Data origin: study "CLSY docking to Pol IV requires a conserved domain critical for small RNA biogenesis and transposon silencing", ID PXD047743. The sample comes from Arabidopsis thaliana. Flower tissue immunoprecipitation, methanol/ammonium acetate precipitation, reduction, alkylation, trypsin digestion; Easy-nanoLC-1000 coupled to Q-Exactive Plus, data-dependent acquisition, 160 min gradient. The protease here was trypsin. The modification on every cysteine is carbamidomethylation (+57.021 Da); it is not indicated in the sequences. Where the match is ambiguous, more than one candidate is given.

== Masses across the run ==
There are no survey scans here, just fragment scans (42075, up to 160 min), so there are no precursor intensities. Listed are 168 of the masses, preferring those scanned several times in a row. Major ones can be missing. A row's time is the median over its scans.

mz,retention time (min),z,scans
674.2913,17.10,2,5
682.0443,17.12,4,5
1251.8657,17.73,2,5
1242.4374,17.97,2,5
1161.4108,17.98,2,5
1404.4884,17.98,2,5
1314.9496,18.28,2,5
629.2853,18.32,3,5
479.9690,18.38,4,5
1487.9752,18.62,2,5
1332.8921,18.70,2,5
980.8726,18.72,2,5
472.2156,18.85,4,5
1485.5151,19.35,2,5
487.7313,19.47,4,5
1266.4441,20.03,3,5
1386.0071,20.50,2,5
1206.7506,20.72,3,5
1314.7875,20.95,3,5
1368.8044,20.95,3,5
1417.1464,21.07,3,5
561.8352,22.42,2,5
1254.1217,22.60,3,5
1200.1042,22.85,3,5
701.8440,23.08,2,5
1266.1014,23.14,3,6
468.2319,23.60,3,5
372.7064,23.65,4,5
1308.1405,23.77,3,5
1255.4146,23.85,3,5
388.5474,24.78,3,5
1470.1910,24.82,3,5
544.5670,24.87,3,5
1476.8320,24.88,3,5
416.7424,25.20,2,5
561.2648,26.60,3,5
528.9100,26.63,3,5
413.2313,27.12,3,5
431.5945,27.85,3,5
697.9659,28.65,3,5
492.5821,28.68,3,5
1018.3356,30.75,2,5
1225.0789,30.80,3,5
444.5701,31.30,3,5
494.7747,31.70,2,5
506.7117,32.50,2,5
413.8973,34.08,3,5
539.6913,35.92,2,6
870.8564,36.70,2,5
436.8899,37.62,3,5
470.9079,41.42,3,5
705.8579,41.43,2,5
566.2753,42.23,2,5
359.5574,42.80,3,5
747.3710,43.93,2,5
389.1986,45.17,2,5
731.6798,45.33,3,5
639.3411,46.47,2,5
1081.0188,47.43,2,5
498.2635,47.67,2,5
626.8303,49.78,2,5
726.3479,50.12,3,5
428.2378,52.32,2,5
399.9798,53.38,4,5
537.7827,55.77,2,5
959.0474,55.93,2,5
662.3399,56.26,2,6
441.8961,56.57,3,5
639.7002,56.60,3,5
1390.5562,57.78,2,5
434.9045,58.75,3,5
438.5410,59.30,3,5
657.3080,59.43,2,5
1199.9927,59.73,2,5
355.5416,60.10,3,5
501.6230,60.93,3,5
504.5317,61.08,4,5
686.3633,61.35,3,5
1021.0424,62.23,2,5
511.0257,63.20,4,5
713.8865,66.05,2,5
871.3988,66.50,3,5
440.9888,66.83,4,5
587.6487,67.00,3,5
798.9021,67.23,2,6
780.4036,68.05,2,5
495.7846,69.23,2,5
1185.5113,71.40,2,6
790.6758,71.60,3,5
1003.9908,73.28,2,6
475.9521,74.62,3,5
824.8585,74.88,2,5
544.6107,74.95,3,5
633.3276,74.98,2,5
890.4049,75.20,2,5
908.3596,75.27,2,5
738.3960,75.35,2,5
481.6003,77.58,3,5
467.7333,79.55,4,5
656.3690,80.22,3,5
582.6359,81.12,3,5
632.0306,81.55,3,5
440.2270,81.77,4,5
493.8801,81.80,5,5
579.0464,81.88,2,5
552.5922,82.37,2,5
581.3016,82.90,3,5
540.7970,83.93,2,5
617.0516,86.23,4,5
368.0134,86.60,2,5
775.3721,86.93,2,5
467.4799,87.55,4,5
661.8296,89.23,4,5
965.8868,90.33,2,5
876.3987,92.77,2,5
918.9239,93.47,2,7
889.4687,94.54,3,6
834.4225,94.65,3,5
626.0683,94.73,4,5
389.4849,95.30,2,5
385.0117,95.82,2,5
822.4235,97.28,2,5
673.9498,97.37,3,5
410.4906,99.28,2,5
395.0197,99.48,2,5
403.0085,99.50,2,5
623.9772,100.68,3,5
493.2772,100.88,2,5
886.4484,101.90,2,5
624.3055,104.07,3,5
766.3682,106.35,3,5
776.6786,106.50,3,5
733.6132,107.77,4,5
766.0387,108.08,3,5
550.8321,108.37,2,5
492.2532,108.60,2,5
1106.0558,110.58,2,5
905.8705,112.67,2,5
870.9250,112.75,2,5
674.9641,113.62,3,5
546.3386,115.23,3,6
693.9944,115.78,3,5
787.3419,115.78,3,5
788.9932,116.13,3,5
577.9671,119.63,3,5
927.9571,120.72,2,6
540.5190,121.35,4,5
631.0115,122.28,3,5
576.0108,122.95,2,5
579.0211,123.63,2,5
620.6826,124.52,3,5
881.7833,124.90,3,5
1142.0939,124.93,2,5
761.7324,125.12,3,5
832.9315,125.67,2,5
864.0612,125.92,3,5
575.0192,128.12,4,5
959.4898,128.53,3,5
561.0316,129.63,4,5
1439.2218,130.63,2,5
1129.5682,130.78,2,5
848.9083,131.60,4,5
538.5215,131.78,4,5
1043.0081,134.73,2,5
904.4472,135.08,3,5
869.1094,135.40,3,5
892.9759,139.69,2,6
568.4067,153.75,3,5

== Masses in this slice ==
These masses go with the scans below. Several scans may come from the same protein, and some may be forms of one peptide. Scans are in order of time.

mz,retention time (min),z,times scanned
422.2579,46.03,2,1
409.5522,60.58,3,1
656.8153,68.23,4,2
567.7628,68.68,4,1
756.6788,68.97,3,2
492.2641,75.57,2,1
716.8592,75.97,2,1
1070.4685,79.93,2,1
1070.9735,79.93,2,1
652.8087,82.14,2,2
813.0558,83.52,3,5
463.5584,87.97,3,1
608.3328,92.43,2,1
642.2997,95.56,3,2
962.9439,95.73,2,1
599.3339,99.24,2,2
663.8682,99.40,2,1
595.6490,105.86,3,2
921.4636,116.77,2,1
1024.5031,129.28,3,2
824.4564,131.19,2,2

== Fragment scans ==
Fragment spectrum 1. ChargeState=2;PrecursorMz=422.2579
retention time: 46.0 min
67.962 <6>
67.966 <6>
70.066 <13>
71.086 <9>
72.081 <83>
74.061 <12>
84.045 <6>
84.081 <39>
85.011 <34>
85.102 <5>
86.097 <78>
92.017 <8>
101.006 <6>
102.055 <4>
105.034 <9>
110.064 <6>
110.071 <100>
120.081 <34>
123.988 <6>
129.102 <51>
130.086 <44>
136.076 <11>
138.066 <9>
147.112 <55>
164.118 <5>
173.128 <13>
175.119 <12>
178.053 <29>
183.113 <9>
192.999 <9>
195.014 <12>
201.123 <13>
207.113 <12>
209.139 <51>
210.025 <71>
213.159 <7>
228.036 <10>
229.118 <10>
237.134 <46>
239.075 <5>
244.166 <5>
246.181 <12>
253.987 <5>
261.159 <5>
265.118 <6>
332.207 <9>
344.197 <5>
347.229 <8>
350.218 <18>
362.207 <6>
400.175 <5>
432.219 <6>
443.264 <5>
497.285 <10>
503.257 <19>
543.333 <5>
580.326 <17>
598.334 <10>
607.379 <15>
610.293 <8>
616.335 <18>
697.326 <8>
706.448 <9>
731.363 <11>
Peptide candidates:
1. HVIFTVK | 0.99
From: Phospholipase D alpha 2 (PLDALPHA2, Q9SSQ9)
Explained peaks: Imm-V (72.081), Imm-T (74.061), Imm-K-NH3 (84.081), Imm-L/I (86.097), Imm-H (110.071), Imm-F (120.081), y1-H2O (129.102), y1-NH3 (130.086), y1 (147.112), internal-TV-CO (173.128), internal-TV-H2O (183.113), internal-TV (201.123), a2 (209.139), internal-VI (213.159), b2 (237.134), y2 (246.181), internal-IF (261.159), b3-H2O (332.207), internal-IFT-H2O (344.197), y3 (347.229), b3 (350.218), internal-IFT (362.207), b4 (497.285), b5-H2O (580.326), b5 (598.334), y5 (607.379), y6 (706.448)

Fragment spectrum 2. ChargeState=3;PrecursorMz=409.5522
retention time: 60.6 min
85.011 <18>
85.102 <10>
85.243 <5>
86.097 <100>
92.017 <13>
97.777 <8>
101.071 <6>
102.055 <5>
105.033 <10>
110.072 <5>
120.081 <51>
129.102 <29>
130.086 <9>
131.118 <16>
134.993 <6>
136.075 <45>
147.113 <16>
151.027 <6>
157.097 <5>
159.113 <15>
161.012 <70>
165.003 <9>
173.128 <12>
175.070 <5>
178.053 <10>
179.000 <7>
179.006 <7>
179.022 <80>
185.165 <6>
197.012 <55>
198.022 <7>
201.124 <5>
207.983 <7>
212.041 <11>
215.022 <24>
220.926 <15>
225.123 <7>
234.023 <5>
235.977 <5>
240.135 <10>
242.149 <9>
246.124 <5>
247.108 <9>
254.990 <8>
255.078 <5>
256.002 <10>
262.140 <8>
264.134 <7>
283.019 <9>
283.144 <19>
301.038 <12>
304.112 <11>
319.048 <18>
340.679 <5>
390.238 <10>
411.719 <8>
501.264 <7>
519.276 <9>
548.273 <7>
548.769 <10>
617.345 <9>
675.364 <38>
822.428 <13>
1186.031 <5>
Peptide candidates:
1. LQYFGVEKDK | 0.99
From: Phospholipase D alpha 2 (PLDALPHA2, Q9SSQ9)
Explained peaks: Imm-L/I (86.097), Imm-Q (101.071), Imm-E (102.055), Imm-F (120.081), y1-H2O (129.102), y1-NH3 (130.086), Imm-Y (136.075), y1 (147.113), b2-NH3 (225.123), b2 (242.149), y2 (262.140), y3 (390.238), y7++ (411.719), y4-H2O (501.264), y4 (519.276), y9-H2O++ (548.273), y9-NH3++ (548.769), y6 (675.364), y7 (822.428)

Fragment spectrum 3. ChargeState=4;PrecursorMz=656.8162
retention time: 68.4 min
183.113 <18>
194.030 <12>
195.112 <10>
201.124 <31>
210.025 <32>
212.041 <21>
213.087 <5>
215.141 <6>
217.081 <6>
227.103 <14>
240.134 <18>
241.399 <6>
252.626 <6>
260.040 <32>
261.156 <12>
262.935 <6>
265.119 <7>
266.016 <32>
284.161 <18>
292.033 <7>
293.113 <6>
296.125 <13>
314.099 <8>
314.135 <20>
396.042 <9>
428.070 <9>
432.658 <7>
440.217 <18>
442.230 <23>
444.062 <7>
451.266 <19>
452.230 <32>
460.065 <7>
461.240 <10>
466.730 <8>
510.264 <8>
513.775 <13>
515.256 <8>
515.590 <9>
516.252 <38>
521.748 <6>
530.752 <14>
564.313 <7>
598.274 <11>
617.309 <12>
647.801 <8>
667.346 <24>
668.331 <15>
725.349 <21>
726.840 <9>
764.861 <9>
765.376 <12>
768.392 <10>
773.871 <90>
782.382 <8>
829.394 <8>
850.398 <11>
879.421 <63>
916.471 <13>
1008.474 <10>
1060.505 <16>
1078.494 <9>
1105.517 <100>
Peptide candidates:
1. EVKKDGEYEPSEKPEPDTDYIR | 0.90
From: Phospholipase D alpha 2 (PLDALPHA2, Q9SSQ9)
Explained peaks: a2 (201.124), internal-PD (213.087), internal-SE (217.081), internal-EP (227.103), internal-EY-CO (265.119), internal-EY (293.113), internal-EPS-H2O (296.125), internal-EPS (314.135), y7++ (440.217), internal-PSEK (442.230), y3 (451.266), b8-NH3++ (466.730), y13+++ (516.252), b9-H2O++ (530.752), y10++ (617.309), y5 (667.346), internal-PSEKPE (668.331), y12++ (725.349), y13-H2O++ (764.861), b7-H2O (768.392), y13++ (773.871), y6 (782.382), y14-H2O++ (829.394), y7 (879.421), y8 (1008.474), b9-H2O (1060.505), b9 (1078.494), y9 (1105.517)

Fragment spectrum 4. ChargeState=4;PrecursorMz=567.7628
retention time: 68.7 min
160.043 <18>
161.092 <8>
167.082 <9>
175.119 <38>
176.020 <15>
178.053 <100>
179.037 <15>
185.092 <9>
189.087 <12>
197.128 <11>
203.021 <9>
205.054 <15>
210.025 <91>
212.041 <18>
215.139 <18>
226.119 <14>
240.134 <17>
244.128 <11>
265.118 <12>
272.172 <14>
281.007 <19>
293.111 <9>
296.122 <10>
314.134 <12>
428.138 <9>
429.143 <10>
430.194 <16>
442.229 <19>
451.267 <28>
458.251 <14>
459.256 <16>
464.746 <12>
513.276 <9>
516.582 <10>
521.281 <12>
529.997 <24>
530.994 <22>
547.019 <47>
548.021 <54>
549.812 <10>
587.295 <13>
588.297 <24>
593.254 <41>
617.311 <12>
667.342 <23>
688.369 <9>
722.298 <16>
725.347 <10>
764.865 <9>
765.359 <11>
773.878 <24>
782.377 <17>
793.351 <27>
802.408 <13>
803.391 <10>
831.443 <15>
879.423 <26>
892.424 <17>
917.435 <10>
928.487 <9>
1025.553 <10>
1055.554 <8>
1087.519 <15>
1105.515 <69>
Against scan 3, the neutral mass is about 356.21 Da lighter. Shared peaks include scan 3's y3, y5, y6, y7, y9, y10++, y12++ and y13++. Moved by the same mass: that scan's b9 to 722.298 (b6 here).
Peptide candidates:
1. KDGEYEPSEKPEPDTDYIR | 0.99
From: Phospholipase D alpha 2 (PLDALPHA2, Q9SSQ9)
Explained peaks: y1 (175.119), b2-H2O (226.119), b2 (244.128), internal-EPS-H2O (296.122), internal-EPS (314.134), b4 (430.194), internal-PSEK (442.229), y3 (451.267), b5 (593.254), y10++ (617.311), y5 (667.342), b6 (722.298), y12++ (725.347), y13-H2O++ (764.865), y13-NH3++ (765.359), y13++ (773.878), y6 (782.377), y7 (879.423), y9-H2O (1087.519), y9 (1105.515)

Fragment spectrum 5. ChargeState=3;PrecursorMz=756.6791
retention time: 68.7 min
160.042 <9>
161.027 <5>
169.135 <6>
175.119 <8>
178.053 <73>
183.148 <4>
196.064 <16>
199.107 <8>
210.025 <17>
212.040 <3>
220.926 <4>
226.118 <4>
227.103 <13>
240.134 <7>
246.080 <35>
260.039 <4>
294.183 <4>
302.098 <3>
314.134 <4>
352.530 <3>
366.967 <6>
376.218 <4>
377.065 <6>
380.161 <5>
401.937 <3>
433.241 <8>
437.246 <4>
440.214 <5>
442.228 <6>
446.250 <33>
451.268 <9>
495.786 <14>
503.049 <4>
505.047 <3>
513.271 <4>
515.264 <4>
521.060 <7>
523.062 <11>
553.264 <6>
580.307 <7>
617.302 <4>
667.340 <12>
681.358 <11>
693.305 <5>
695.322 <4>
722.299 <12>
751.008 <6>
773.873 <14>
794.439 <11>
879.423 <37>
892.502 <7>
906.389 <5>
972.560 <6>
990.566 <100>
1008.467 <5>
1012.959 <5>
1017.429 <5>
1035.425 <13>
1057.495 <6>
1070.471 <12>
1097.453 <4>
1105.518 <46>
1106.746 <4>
The same neutral mass as scan 4, at another charge and at about the same time. Recurring here: scan 4's b6, y1, y3, y5, y7, y9, y10++ and y13++.
Peptide candidates:
1. KDGEYEPSEKPEPDTDYIR | 0.99
From: Phospholipase D alpha 2 (PLDALPHA2, Q9SSQ9)
Explained peaks: y1 (175.119), b2-H2O (226.118), b2-NH3 (227.103), internal-DGE (302.098), internal-EPS (314.134), y7++ (440.214), internal-PSEK (442.228), y3 (451.268), y9++ (553.264), y10++ (617.302), y5 (667.340), b12++ (695.322), b6 (722.299), precursor-NH3+++ (751.008), y13++ (773.873), y7 (879.423), b8 (906.389), y8 (1008.467), y17++ (1012.959), b9-H2O (1017.429), b9 (1035.425), y18++ (1070.471), y9 (1105.518)

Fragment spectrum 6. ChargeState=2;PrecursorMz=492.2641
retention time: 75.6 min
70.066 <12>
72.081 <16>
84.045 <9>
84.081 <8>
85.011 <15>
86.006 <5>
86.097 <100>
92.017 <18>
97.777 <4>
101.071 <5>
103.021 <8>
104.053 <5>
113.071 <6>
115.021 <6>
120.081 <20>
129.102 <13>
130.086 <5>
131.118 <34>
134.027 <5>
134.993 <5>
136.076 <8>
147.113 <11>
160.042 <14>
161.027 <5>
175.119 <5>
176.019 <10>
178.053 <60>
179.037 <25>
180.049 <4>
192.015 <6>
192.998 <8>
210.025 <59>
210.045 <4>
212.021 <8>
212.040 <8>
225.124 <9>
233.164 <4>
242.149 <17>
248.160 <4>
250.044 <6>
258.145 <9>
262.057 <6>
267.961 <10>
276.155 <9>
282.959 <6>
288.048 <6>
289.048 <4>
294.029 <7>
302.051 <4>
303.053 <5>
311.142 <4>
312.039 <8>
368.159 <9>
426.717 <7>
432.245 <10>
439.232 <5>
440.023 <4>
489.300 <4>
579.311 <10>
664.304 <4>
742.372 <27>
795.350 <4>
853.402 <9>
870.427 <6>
Against scan 2, the neutral mass is about 243.12 Da lighter. Shared peaks include scan 2's b2 and y1. Shifted by that mass: scan 2's y4 to 276.155 (y2 here), y6 to 432.245 (y4 here), y7 to 579.311 (y5 here).
Peptide candidates:
1. LQYFGVEK | 0.99
From: Phospholipase D alpha 2 (PLDALPHA2, Q9SSQ9)
Explained peaks: Imm-V (72.081), Imm-E-H2O (84.045), Imm-K-NH3 (84.081), Imm-L/I (86.097), Imm-Q (101.071), Imm-F (120.081), y1-H2O (129.102), y1-NH3 (130.086), Imm-Y (136.076), y1 (147.113), b2-NH3 (225.124), b2 (242.149), y2-H2O (258.145), y2 (276.155), internal-YFG (368.159), y7-H2O++ (426.717), y4 (432.245), y5 (579.311), y6 (742.372), y7-NH3 (853.402), y7 (870.427)

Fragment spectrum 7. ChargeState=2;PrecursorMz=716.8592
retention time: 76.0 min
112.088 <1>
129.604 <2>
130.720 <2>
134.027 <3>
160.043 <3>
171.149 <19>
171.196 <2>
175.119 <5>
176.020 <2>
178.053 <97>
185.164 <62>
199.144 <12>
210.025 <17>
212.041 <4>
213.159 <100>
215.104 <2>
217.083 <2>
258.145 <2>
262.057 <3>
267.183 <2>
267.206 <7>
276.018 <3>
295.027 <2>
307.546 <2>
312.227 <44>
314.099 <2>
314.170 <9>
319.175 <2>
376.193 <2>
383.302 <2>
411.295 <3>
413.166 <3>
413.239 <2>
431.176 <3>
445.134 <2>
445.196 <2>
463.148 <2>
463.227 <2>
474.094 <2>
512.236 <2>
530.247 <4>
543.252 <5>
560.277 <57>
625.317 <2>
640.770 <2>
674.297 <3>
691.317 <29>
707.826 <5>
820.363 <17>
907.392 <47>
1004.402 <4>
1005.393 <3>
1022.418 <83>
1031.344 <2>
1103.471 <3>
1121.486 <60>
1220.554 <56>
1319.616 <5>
Peptide candidates:
1. IVVVDSEMPSGGSR | 0.99
From: Phospholipase D alpha 2 (PLDALPHA2, Q9SSQ9)
Explained peaks: Imm-R-NH3 (112.088), internal-VV-CO (171.149), y1 (175.119), a2 (185.164), internal-VV (199.144), b2 (213.159), internal-VD (215.104), internal-SE (217.083), b3 (312.227), internal-VVD (314.170), y3 (319.175), y4 (376.193), a4 (383.302), b4 (411.295), internal-VVVD (413.239), internal-VDSE (431.176), y9-H2O++ (445.196), internal-DSEM (463.148), y5 (463.227), y6-NH3 (543.252), y6 (560.277), y7-NH3 (674.297), y7 (691.317), y8 (820.363), y9 (907.392), y10-H2O (1004.402), y10-NH3 (1005.393), y10 (1022.418), y11-H2O (1103.471), y11 (1121.486), y12 (1220.554), y13 (1319.616)

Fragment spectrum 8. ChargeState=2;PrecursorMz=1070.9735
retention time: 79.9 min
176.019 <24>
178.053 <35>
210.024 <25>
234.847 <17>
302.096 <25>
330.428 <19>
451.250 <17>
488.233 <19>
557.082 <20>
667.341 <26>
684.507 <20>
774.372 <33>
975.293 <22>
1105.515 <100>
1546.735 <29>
Peptide candidates:
1. DGEYEPSEKPEPDTDYIR picked at isotope +1 | 0.60
From: Phospholipase D alpha 2 (PLDALPHA2, Q9SSQ9), if the peptide is right
Explained peaks: b3 (302.096), y5 (667.341), y9 (1105.515), y13 (1546.735)

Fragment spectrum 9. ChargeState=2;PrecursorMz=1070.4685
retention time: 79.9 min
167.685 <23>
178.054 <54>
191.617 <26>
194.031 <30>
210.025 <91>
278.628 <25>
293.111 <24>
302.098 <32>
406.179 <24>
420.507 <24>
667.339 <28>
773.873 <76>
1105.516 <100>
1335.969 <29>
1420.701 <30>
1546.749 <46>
Compared with scan 5, this peptide measures about 128.09 Da lighter. Shared peaks include that scan's y5, y9 and y13++.
Peptide candidates:
1. DGEYEPSEKPEPDTDYIR | 0.60
From: Phospholipase D alpha 2 (PLDALPHA2, Q9SSQ9), if the peptide is right
Explained peaks: internal-EY (293.111), b3 (302.098), y5 (667.339), y13++ (773.873), y9 (1105.516), y13 (1546.749)

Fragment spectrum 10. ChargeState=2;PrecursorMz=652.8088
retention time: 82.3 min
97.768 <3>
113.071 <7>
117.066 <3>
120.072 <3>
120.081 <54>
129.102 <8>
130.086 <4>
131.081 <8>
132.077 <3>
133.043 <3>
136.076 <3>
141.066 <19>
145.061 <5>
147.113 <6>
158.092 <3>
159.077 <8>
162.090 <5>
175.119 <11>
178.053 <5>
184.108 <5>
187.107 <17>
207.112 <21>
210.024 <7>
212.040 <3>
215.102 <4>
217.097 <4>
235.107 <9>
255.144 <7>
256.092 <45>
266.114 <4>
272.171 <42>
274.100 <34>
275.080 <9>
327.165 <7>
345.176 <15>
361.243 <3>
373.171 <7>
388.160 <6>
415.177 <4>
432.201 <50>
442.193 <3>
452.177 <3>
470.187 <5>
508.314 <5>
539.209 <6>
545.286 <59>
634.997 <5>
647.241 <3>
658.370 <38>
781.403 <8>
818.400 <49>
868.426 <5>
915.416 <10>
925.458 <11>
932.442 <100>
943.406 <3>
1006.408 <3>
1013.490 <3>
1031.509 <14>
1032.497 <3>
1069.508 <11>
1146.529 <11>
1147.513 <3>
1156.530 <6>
Peptide candidates:
1. GTDVNCILCPR | 0.99
From: Phospholipase D alpha 2 (PLDALPHA2, Q9SSQ9)
Explained peaks: a2 (131.081), Imm-C(cam) (133.043), b2-H2O (141.066), y1-NH3 (158.092), b2 (159.077), y1 (175.119), internal-DV-CO (187.107), internal-DV (215.102), y2-NH3 (255.144), b3-H2O (256.092), y2 (272.171), b3 (274.100), internal-NC (275.080), a4 (345.176), b4 (373.171), y3-NH3 (415.177), y3 (432.201), b5-NH3 (470.187), y4 (545.286), b6 (647.241), y5 (658.370), y6 (818.400), y7-NH3 (915.416), y7 (932.442), y8 (1031.509), y9 (1146.529)

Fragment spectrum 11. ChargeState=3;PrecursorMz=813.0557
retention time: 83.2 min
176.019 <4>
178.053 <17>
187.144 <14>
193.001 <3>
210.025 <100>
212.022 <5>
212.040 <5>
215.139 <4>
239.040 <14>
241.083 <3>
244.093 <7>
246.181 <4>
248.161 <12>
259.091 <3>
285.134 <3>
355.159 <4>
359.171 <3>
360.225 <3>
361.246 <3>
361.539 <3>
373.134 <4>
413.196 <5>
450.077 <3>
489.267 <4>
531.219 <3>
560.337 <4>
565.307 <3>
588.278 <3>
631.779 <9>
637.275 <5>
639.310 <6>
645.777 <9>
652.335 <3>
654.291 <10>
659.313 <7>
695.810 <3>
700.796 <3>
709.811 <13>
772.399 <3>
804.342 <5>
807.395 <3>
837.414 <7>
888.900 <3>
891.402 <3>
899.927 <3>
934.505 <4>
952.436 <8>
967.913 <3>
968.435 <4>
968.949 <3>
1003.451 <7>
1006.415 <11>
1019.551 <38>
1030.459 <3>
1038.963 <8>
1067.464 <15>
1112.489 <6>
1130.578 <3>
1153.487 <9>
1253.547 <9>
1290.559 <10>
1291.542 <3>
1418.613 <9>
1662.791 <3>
Peptide candidates:
1. TLDTAHHDDFHQPNFTGAAITK | 0.99
From: Phospholipase D alpha 2 (PLDALPHA2, Q9SSQ9)
Explained peaks: a2 (187.144), b2 (215.139), y2 (248.161), internal-PNF (359.171), y3 (361.246), b4-H2O (413.196), y6 (560.337), y11-H2O++ (565.307), internal-PNFTGA (588.278), b6 (639.310), b11++ (645.777), b12-H2O++ (700.796), b12++ (709.811), precursor-NH3+++ (807.395), b15++ (888.900), b8 (891.402), y16++ (899.927), b17++ (967.913), b18++ (1003.451), b9 (1006.415), y10 (1019.551), b19-NH3++ (1030.459), b19++ (1038.963), y11-NH3 (1130.578), b10 (1153.487), b11 (1290.559), b12 (1418.613)
Probable co-eluting peptide: GGEEWDDGGAYENVK (2+, m/z 813.34): b3 (244.093), y2 (246.181), y3 (360.225), b4 (373.134), y4 (489.267), y5 (652.335), y8 (837.414), y9 (952.436), y10 (1067.464), y11 (1253.547)

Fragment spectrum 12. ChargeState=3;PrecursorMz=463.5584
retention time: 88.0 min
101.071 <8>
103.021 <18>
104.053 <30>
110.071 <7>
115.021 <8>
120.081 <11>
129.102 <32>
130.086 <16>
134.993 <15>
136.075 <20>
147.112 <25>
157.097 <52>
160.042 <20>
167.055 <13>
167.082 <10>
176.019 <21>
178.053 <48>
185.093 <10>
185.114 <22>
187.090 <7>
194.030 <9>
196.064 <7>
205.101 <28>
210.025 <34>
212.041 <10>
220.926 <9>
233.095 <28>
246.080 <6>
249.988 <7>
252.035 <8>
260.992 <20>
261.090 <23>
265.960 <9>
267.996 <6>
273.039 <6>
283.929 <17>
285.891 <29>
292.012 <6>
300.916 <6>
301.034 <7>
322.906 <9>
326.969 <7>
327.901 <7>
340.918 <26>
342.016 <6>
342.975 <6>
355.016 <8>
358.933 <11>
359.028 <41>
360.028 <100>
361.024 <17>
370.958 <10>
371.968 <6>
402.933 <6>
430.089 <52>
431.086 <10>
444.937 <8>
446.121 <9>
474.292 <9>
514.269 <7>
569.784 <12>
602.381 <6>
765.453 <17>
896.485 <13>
Peptide candidates:
1. TMEMMYKDVIK | 0.99
From: Phospholipase D alpha 2 (PLDALPHA2, Q9SSQ9)
Explained peaks: Imm-M (104.053), y1-H2O (129.102), y1-NH3 (130.086), Imm-Y (136.075), y1 (147.112), a2 (205.101), b2 (233.095), y4 (474.292), y8++ (514.269), y9-H2O++ (569.784), y5 (602.381), y6 (765.453), y7 (896.485)

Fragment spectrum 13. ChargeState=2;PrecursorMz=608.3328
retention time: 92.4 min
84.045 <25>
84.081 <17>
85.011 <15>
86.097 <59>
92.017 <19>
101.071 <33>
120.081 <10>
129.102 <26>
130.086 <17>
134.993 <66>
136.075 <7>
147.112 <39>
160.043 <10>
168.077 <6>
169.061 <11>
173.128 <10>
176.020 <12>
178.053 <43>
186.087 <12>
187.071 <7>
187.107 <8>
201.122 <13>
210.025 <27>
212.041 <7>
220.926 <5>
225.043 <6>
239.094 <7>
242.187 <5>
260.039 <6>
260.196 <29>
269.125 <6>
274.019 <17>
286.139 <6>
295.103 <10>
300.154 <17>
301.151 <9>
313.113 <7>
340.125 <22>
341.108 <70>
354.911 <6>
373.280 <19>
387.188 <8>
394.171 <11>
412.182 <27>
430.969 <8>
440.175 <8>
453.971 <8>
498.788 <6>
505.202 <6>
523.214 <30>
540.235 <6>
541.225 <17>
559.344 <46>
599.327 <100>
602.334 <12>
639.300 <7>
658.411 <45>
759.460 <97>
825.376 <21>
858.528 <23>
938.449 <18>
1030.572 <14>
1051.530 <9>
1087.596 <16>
Peptide candidates:
1. QGGDVTVGELLK | 0.99
From: Phospholipase D alpha 2 (PLDALPHA2, Q9SSQ9)
Explained peaks: Imm-E-H2O (84.045), Imm-K-NH3 (84.081), Imm-L/I (86.097), a1 (101.071), y1-H2O (129.102), y1-NH3 (130.086), y1 (147.112), b2-H2O (168.077), b2-NH3 (169.061), internal-VT-CO (173.128), b2 (186.087), internal-GE (187.071), internal-VT (201.122), y2-H2O (242.187), y2 (260.196), internal-VGE (286.139), internal-GEL (300.154), b4-H2O (340.125), b4-NH3 (341.108), y3 (373.280), internal-TVGE (387.188), b5-NH3 (440.175), b6-H2O (540.235), b6-NH3 (541.225), y5 (559.344), precursor-H2O++ (599.327), y6 (658.411), y7 (759.460), b9-H2O (825.376), y8 (858.528), b10-H2O (938.449), y10 (1030.572), b11-H2O (1051.530), y11 (1087.596)

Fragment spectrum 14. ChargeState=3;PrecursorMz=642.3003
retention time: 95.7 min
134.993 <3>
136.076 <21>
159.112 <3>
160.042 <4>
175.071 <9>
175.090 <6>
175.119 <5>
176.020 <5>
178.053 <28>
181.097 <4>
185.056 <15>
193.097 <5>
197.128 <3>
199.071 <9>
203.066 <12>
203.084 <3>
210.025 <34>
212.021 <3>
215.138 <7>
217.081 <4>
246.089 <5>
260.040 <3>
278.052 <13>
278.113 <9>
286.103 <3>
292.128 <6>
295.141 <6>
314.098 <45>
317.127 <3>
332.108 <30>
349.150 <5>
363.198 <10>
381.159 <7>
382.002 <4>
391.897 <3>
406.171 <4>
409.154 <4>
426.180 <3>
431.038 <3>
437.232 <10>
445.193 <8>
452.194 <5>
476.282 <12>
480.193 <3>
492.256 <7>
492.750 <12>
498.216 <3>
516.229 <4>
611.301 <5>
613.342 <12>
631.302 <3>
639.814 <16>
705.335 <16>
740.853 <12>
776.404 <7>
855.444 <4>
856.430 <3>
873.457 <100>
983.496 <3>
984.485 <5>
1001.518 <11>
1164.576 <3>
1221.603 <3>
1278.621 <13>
Peptide candidates:
1. DSEIAMGGYQPYHLSTR | 0.99
From: Phospholipase D alpha 2 (PLDALPHA2, Q9SSQ9)
Explained peaks: Imm-Y (136.076), a2 (175.071), internal-AM-CO (175.090), y1 (175.119), b2-H2O (185.056), internal-SE-H2O (199.071), b2 (203.066), internal-AM (203.084), internal-SE (217.081), internal-MGG (246.089), internal-GGY (278.113), internal-YQ (292.128), b3-H2O (314.098), internal-AMGG (317.127), b3 (332.108), internal-GYQ (349.150), y3 (363.198), internal-GGYQ (406.171), internal-MGGY (409.154), y7++ (437.232), b4 (445.193), y4 (476.282), y8-H2O++ (492.256), y8-NH3++ (492.750), b5-H2O (498.216), b5 (516.229), y10++ (611.301), y5 (613.342), y11-NH3++ (631.302), y11++ (639.814), y12++ (705.335), y13++ (740.853), y6 (776.404), y7-H2O (855.444), y7-NH3 (856.430), y7 (873.457), y8-H2O (983.496), y8-NH3 (984.485), y8 (1001.518), y9 (1164.576), y10 (1221.603), y11 (1278.621)

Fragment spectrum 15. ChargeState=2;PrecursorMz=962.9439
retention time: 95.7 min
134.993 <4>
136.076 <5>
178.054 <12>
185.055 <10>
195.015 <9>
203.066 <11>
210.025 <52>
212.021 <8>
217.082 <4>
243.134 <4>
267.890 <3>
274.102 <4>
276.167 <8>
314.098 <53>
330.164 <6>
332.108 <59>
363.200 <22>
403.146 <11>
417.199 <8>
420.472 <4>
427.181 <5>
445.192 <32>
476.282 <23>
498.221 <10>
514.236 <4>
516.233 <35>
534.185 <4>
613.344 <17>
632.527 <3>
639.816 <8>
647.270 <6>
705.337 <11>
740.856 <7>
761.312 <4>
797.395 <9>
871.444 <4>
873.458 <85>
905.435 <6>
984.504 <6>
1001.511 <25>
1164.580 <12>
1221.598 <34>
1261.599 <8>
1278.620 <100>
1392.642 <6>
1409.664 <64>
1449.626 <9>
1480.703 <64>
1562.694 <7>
Same neutral mass as scan 14, at another charge and at about the same time. The peaks in common include scan 14's y7, y8, y9, y10, y11, y11++, y12++ and y13++.
Peptide candidates:
1. DSEIAMGGYQPYHLSTR | 0.99
From: Phospholipase D alpha 2 (PLDALPHA2, Q9SSQ9)
Explained peaks: Imm-Y (136.076), b2-H2O (185.055), b2 (203.066), internal-SE (217.082), internal-EI (243.134), y2 (276.167), b3-H2O (314.098), internal-SEI (330.164), b3 (332.108), y3 (363.200), a4 (417.199), b4-H2O (427.181), b4 (445.192), y4 (476.282), b5-H2O (498.221), b5 (516.233), y5 (613.344), y11++ (639.816), b6 (647.270), y12++ (705.337), y13++ (740.856), b8 (761.312), y14++ (797.395), y7 (873.458), y16++ (905.435), y8 (1001.511), y9 (1164.580), y10 (1221.598), y11-NH3 (1261.599), y11 (1278.620), y12-NH3 (1392.642), y12 (1409.664), b13 (1449.626), y13 (1480.703), b14 (1562.694)

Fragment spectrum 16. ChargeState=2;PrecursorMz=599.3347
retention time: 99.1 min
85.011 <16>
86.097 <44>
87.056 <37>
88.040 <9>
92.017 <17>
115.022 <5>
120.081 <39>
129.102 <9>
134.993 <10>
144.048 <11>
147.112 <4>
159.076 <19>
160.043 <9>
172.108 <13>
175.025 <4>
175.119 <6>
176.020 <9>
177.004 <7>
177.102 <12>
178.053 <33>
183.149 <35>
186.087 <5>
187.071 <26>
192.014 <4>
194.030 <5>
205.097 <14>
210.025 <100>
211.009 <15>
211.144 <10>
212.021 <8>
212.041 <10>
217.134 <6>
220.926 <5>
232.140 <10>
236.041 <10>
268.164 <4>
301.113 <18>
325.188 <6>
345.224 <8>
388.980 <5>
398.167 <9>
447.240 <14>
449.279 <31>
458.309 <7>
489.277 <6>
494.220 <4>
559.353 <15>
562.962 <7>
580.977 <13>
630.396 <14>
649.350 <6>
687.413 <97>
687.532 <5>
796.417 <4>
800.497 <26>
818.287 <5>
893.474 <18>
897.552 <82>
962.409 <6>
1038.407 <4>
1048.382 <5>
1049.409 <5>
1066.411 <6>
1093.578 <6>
Peptide candidates:
1. DANPIGATLIGR | 0.99
From: Phospholipase D alpha 2 (PLDALPHA2, Q9SSQ9)
Explained peaks: Imm-L/I (86.097), Imm-N (87.056), a1 (88.040), a2 (159.076), y1 (175.119), internal-PI-CO (183.149), internal-AN (186.087), b2 (187.071), internal-PI (211.144), y2 (232.140), internal-PIG (268.164), b3 (301.113), internal-NPI (325.188), y3 (345.224), b4 (398.167), y9++ (449.279), y4 (458.309), b5-NH3 (494.220), y5 (559.353), y6 (630.396), y7 (687.413), y8 (800.497), y9 (897.552)

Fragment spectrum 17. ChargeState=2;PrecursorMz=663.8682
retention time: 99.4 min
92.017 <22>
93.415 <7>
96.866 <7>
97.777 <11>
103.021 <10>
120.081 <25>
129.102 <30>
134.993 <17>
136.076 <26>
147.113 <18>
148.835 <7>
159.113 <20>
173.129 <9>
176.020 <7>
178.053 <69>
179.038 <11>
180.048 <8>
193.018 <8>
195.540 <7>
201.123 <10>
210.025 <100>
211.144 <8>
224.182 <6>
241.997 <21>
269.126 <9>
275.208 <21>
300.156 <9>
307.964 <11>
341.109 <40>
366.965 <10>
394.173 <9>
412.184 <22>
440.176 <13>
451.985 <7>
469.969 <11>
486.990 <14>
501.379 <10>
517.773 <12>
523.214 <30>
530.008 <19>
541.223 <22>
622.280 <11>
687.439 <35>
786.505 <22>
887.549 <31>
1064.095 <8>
Peptide candidates:
1. [Gln->pyro-Glu]-QGGDVTVGELLKK | 0.99
From: Phospholipase D alpha 2 (PLDALPHA2, Q9SSQ9)
Explained peaks: y1-H2O (129.102), y1 (147.113), y2 (275.208), internal-GEL (300.156), b4 (341.109), a5 (412.184), b5 (440.176), y4 (501.379), b6-H2O (523.214), b6 (541.223), b7-H2O (622.280), y6 (687.439), y7 (786.505), y8 (887.549)

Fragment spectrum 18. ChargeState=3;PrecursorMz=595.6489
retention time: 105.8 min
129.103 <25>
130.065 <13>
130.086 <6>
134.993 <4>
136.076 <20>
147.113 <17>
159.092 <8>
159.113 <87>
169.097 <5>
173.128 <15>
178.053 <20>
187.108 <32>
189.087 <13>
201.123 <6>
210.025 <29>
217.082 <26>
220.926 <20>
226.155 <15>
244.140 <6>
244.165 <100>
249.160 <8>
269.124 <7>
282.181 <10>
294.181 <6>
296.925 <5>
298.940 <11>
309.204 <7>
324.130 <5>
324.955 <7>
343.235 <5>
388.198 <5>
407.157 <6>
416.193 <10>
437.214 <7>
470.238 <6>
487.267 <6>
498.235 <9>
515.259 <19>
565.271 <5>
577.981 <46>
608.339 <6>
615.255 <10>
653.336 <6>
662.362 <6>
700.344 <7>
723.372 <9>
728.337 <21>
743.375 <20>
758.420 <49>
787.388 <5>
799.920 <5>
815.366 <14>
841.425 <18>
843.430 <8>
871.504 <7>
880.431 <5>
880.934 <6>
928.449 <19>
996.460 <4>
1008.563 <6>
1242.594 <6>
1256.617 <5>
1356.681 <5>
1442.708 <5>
Peptide candidates:
1. VSLYQDAHIPGNFVPK | 0.99
From: Phospholipase D alpha 2 (PLDALPHA2, Q9SSQ9)
Explained peaks: y1-H2O (129.103), y1-NH3 (130.086), Imm-Y (136.076), y1 (147.113), a2 (159.113), b2-H2O (169.097), internal-SL-CO (173.128), b2 (187.108), internal-SL (201.123), y2-H2O (226.155), y2 (244.165), internal-PGN (269.124), b3-H2O (282.181), internal-DAH (324.130), y3 (343.235), internal-YQD (407.157), internal-PGNF (416.193), internal-DAHI (437.214), internal-PGNFV (515.259), y12-NH3++ (653.336), y13++ (743.375), y7 (758.420), y14++ (799.920), y15++ (843.430), y8 (871.504), y9 (1008.563), b13 (1442.708)

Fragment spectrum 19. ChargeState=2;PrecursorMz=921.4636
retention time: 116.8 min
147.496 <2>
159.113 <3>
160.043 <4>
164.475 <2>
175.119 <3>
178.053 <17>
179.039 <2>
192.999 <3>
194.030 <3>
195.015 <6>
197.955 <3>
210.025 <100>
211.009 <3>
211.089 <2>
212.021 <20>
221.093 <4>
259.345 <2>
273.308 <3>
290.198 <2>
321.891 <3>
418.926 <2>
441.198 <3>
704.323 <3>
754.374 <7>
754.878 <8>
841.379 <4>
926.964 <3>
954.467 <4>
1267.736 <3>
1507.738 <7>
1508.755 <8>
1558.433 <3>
Peptide candidates:
1. GYIPVEDILHGEEVDR picked at isotope +1 | 0.90
From: Phospholipase D alpha 2 (PLDALPHA2, Q9SSQ9)
Explained peaks: y1 (175.119), b2 (221.093), y6 (704.323), y13++ (754.374), y13++ isotope (754.878), y7 (841.379), y8 (954.467), y13 (1507.738), y13 isotope (1508.755)

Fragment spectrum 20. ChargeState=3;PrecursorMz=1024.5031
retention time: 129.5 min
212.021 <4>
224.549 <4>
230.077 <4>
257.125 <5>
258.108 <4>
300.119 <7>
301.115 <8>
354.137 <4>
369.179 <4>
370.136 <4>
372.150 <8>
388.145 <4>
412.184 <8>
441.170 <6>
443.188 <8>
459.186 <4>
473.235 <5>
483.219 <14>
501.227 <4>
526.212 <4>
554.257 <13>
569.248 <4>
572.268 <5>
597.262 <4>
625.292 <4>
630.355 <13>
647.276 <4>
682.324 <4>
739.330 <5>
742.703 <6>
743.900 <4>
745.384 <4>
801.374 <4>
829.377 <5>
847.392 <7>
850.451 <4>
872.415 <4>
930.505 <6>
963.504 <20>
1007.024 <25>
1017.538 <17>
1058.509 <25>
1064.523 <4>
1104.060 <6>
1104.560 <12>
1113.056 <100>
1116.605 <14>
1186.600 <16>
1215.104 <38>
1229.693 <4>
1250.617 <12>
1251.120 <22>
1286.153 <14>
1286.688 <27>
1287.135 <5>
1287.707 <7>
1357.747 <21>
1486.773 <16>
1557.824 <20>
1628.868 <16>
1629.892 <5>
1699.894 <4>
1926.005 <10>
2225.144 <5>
Peptide candidates:
1. SIDGGAAAGFPDSPEAAAEAGLVSGKDNIIDR | 0.99
From: Phospholipase D alpha 2 (PLDALPHA2, Q9SSQ9)
Explained peaks: internal-DN (230.077), internal-GGAA (257.125), internal-EAG (258.108), internal-PDS (300.119), internal-DGGA (301.115), internal-PEAA (369.179), b5-H2O (412.184), a6 (473.235), b6-H2O (483.219), b6 (501.227), internal-PDSPE (526.212), b7-H2O (554.257), b7 (572.268), b8-H2O (625.292), y5 (630.355), b9-H2O (682.324), y14++ (743.900), y6 (745.384), b10-H2O (829.377), b10 (847.392), y17++ (850.451), y8 (930.505), y19++ (963.504), y20++ (1007.024), y9 (1017.538), y21++ (1064.523), y22-H2O++ (1104.060), y22-NH3++ (1104.560), y22++ (1113.056), y10 (1116.605), y23++ (1186.600), y24++ (1215.104), y11 (1229.693), y25++ (1250.617), y25++ isotope (1251.120), y26++ (1286.153), y12 (1286.688), y13 (1357.747), y14 (1486.773), y15 (1557.824), y16 (1628.868), y17 (1699.894), y19 (1926.005), y22 (2225.144)

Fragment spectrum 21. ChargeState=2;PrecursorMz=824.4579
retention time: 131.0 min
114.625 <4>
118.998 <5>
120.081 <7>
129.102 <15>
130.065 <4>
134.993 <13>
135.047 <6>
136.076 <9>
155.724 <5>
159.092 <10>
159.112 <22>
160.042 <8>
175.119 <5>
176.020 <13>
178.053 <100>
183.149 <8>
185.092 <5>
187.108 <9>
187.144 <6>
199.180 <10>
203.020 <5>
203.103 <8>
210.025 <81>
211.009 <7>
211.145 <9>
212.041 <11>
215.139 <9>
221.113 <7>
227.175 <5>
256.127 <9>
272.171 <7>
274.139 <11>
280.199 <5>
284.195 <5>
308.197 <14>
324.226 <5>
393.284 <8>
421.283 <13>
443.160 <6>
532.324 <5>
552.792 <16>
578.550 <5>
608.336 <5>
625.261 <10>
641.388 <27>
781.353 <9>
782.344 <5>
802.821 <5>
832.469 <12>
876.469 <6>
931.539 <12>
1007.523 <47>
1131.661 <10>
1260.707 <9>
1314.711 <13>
Peptide candidates:
1. ILGVKSDYMPPILTT | 0.99
From: Phospholipase D alpha 2 (PLDALPHA2, Q9SSQ9)
Explained peaks: Imm-Y (136.076), a2 (199.180), y2-H2O (203.103), y2 (221.113), b2 (227.175), b3 (284.195), internal-PPI (308.197), internal-PIL (324.226), internal-PPIL (421.283), b10++ (552.792), y6 (641.388), b9 (1007.523), b12 (1314.711)

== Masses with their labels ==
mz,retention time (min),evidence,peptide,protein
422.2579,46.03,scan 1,HVIFTVK,PLDALPHA2
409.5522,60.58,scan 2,LQYFGVEKDK,PLDALPHA2
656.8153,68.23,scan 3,EVKKDGEYEPSEKPEPDTDYIR,PLDALPHA2
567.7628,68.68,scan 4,KDGEYEPSEKPEPDTDYIR,PLDALPHA2
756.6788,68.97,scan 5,KDGEYEPSEKPEPDTDYIR,PLDALPHA2
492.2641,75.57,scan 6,LQYFGVEK,PLDALPHA2
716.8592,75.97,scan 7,IVVVDSEMPSGGSR,PLDALPHA2
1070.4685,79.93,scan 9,DGEYEPSEKPEPDTDYIR (uncertain),"PLDALPHA2, if the peptide is right"
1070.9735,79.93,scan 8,DGEYEPSEKPEPDTDYIR picked at isotope +1 (uncertain),"PLDALPHA2, if the peptide is right"
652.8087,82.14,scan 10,GTDVNCILCPR,PLDALPHA2
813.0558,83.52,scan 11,TLDTAHHDDFHQPNFTGAAITK,PLDALPHA2
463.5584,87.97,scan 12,TMEMMYKDVIK,PLDALPHA2
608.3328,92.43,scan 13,QGGDVTVGELLK,PLDALPHA2
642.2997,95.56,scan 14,DSEIAMGGYQPYHLSTR,PLDALPHA2
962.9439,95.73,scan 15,DSEIAMGGYQPYHLSTR,PLDALPHA2
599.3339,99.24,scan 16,DANPIGATLIGR,PLDALPHA2
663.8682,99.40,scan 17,[Gln->pyro-Glu]-QGGDVTVGELLKK,PLDALPHA2
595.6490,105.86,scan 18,VSLYQDAHIPGNFVPK,PLDALPHA2
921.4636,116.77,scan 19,GYIPVEDILHGEEVDR picked at isotope +1,PLDALPHA2
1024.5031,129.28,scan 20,SIDGGAAAGFPDSPEAAAEAGLVSGKDNIIDR,PLDALPHA2
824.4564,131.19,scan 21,ILGVKSDYMPPILTT,PLDALPHA2

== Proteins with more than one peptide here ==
- Scans 1, 2, 3, 4, 5, 6, 7, 10, 11, 12, 13, 14, 15, 16, 17, 18, 19, 20 and 21: 17 peptides of Phospholipase D alpha 2 (PLDALPHA2, Q9SSQ9). These scans cover residues 90-124, 146-155, 182-197, 248-260, 301-311, 335-348, 376-397, 468-499, 593-603, 628-649, 689-705 and 796-810 of its 810 residues. Scans 8 and 9 may belong here too.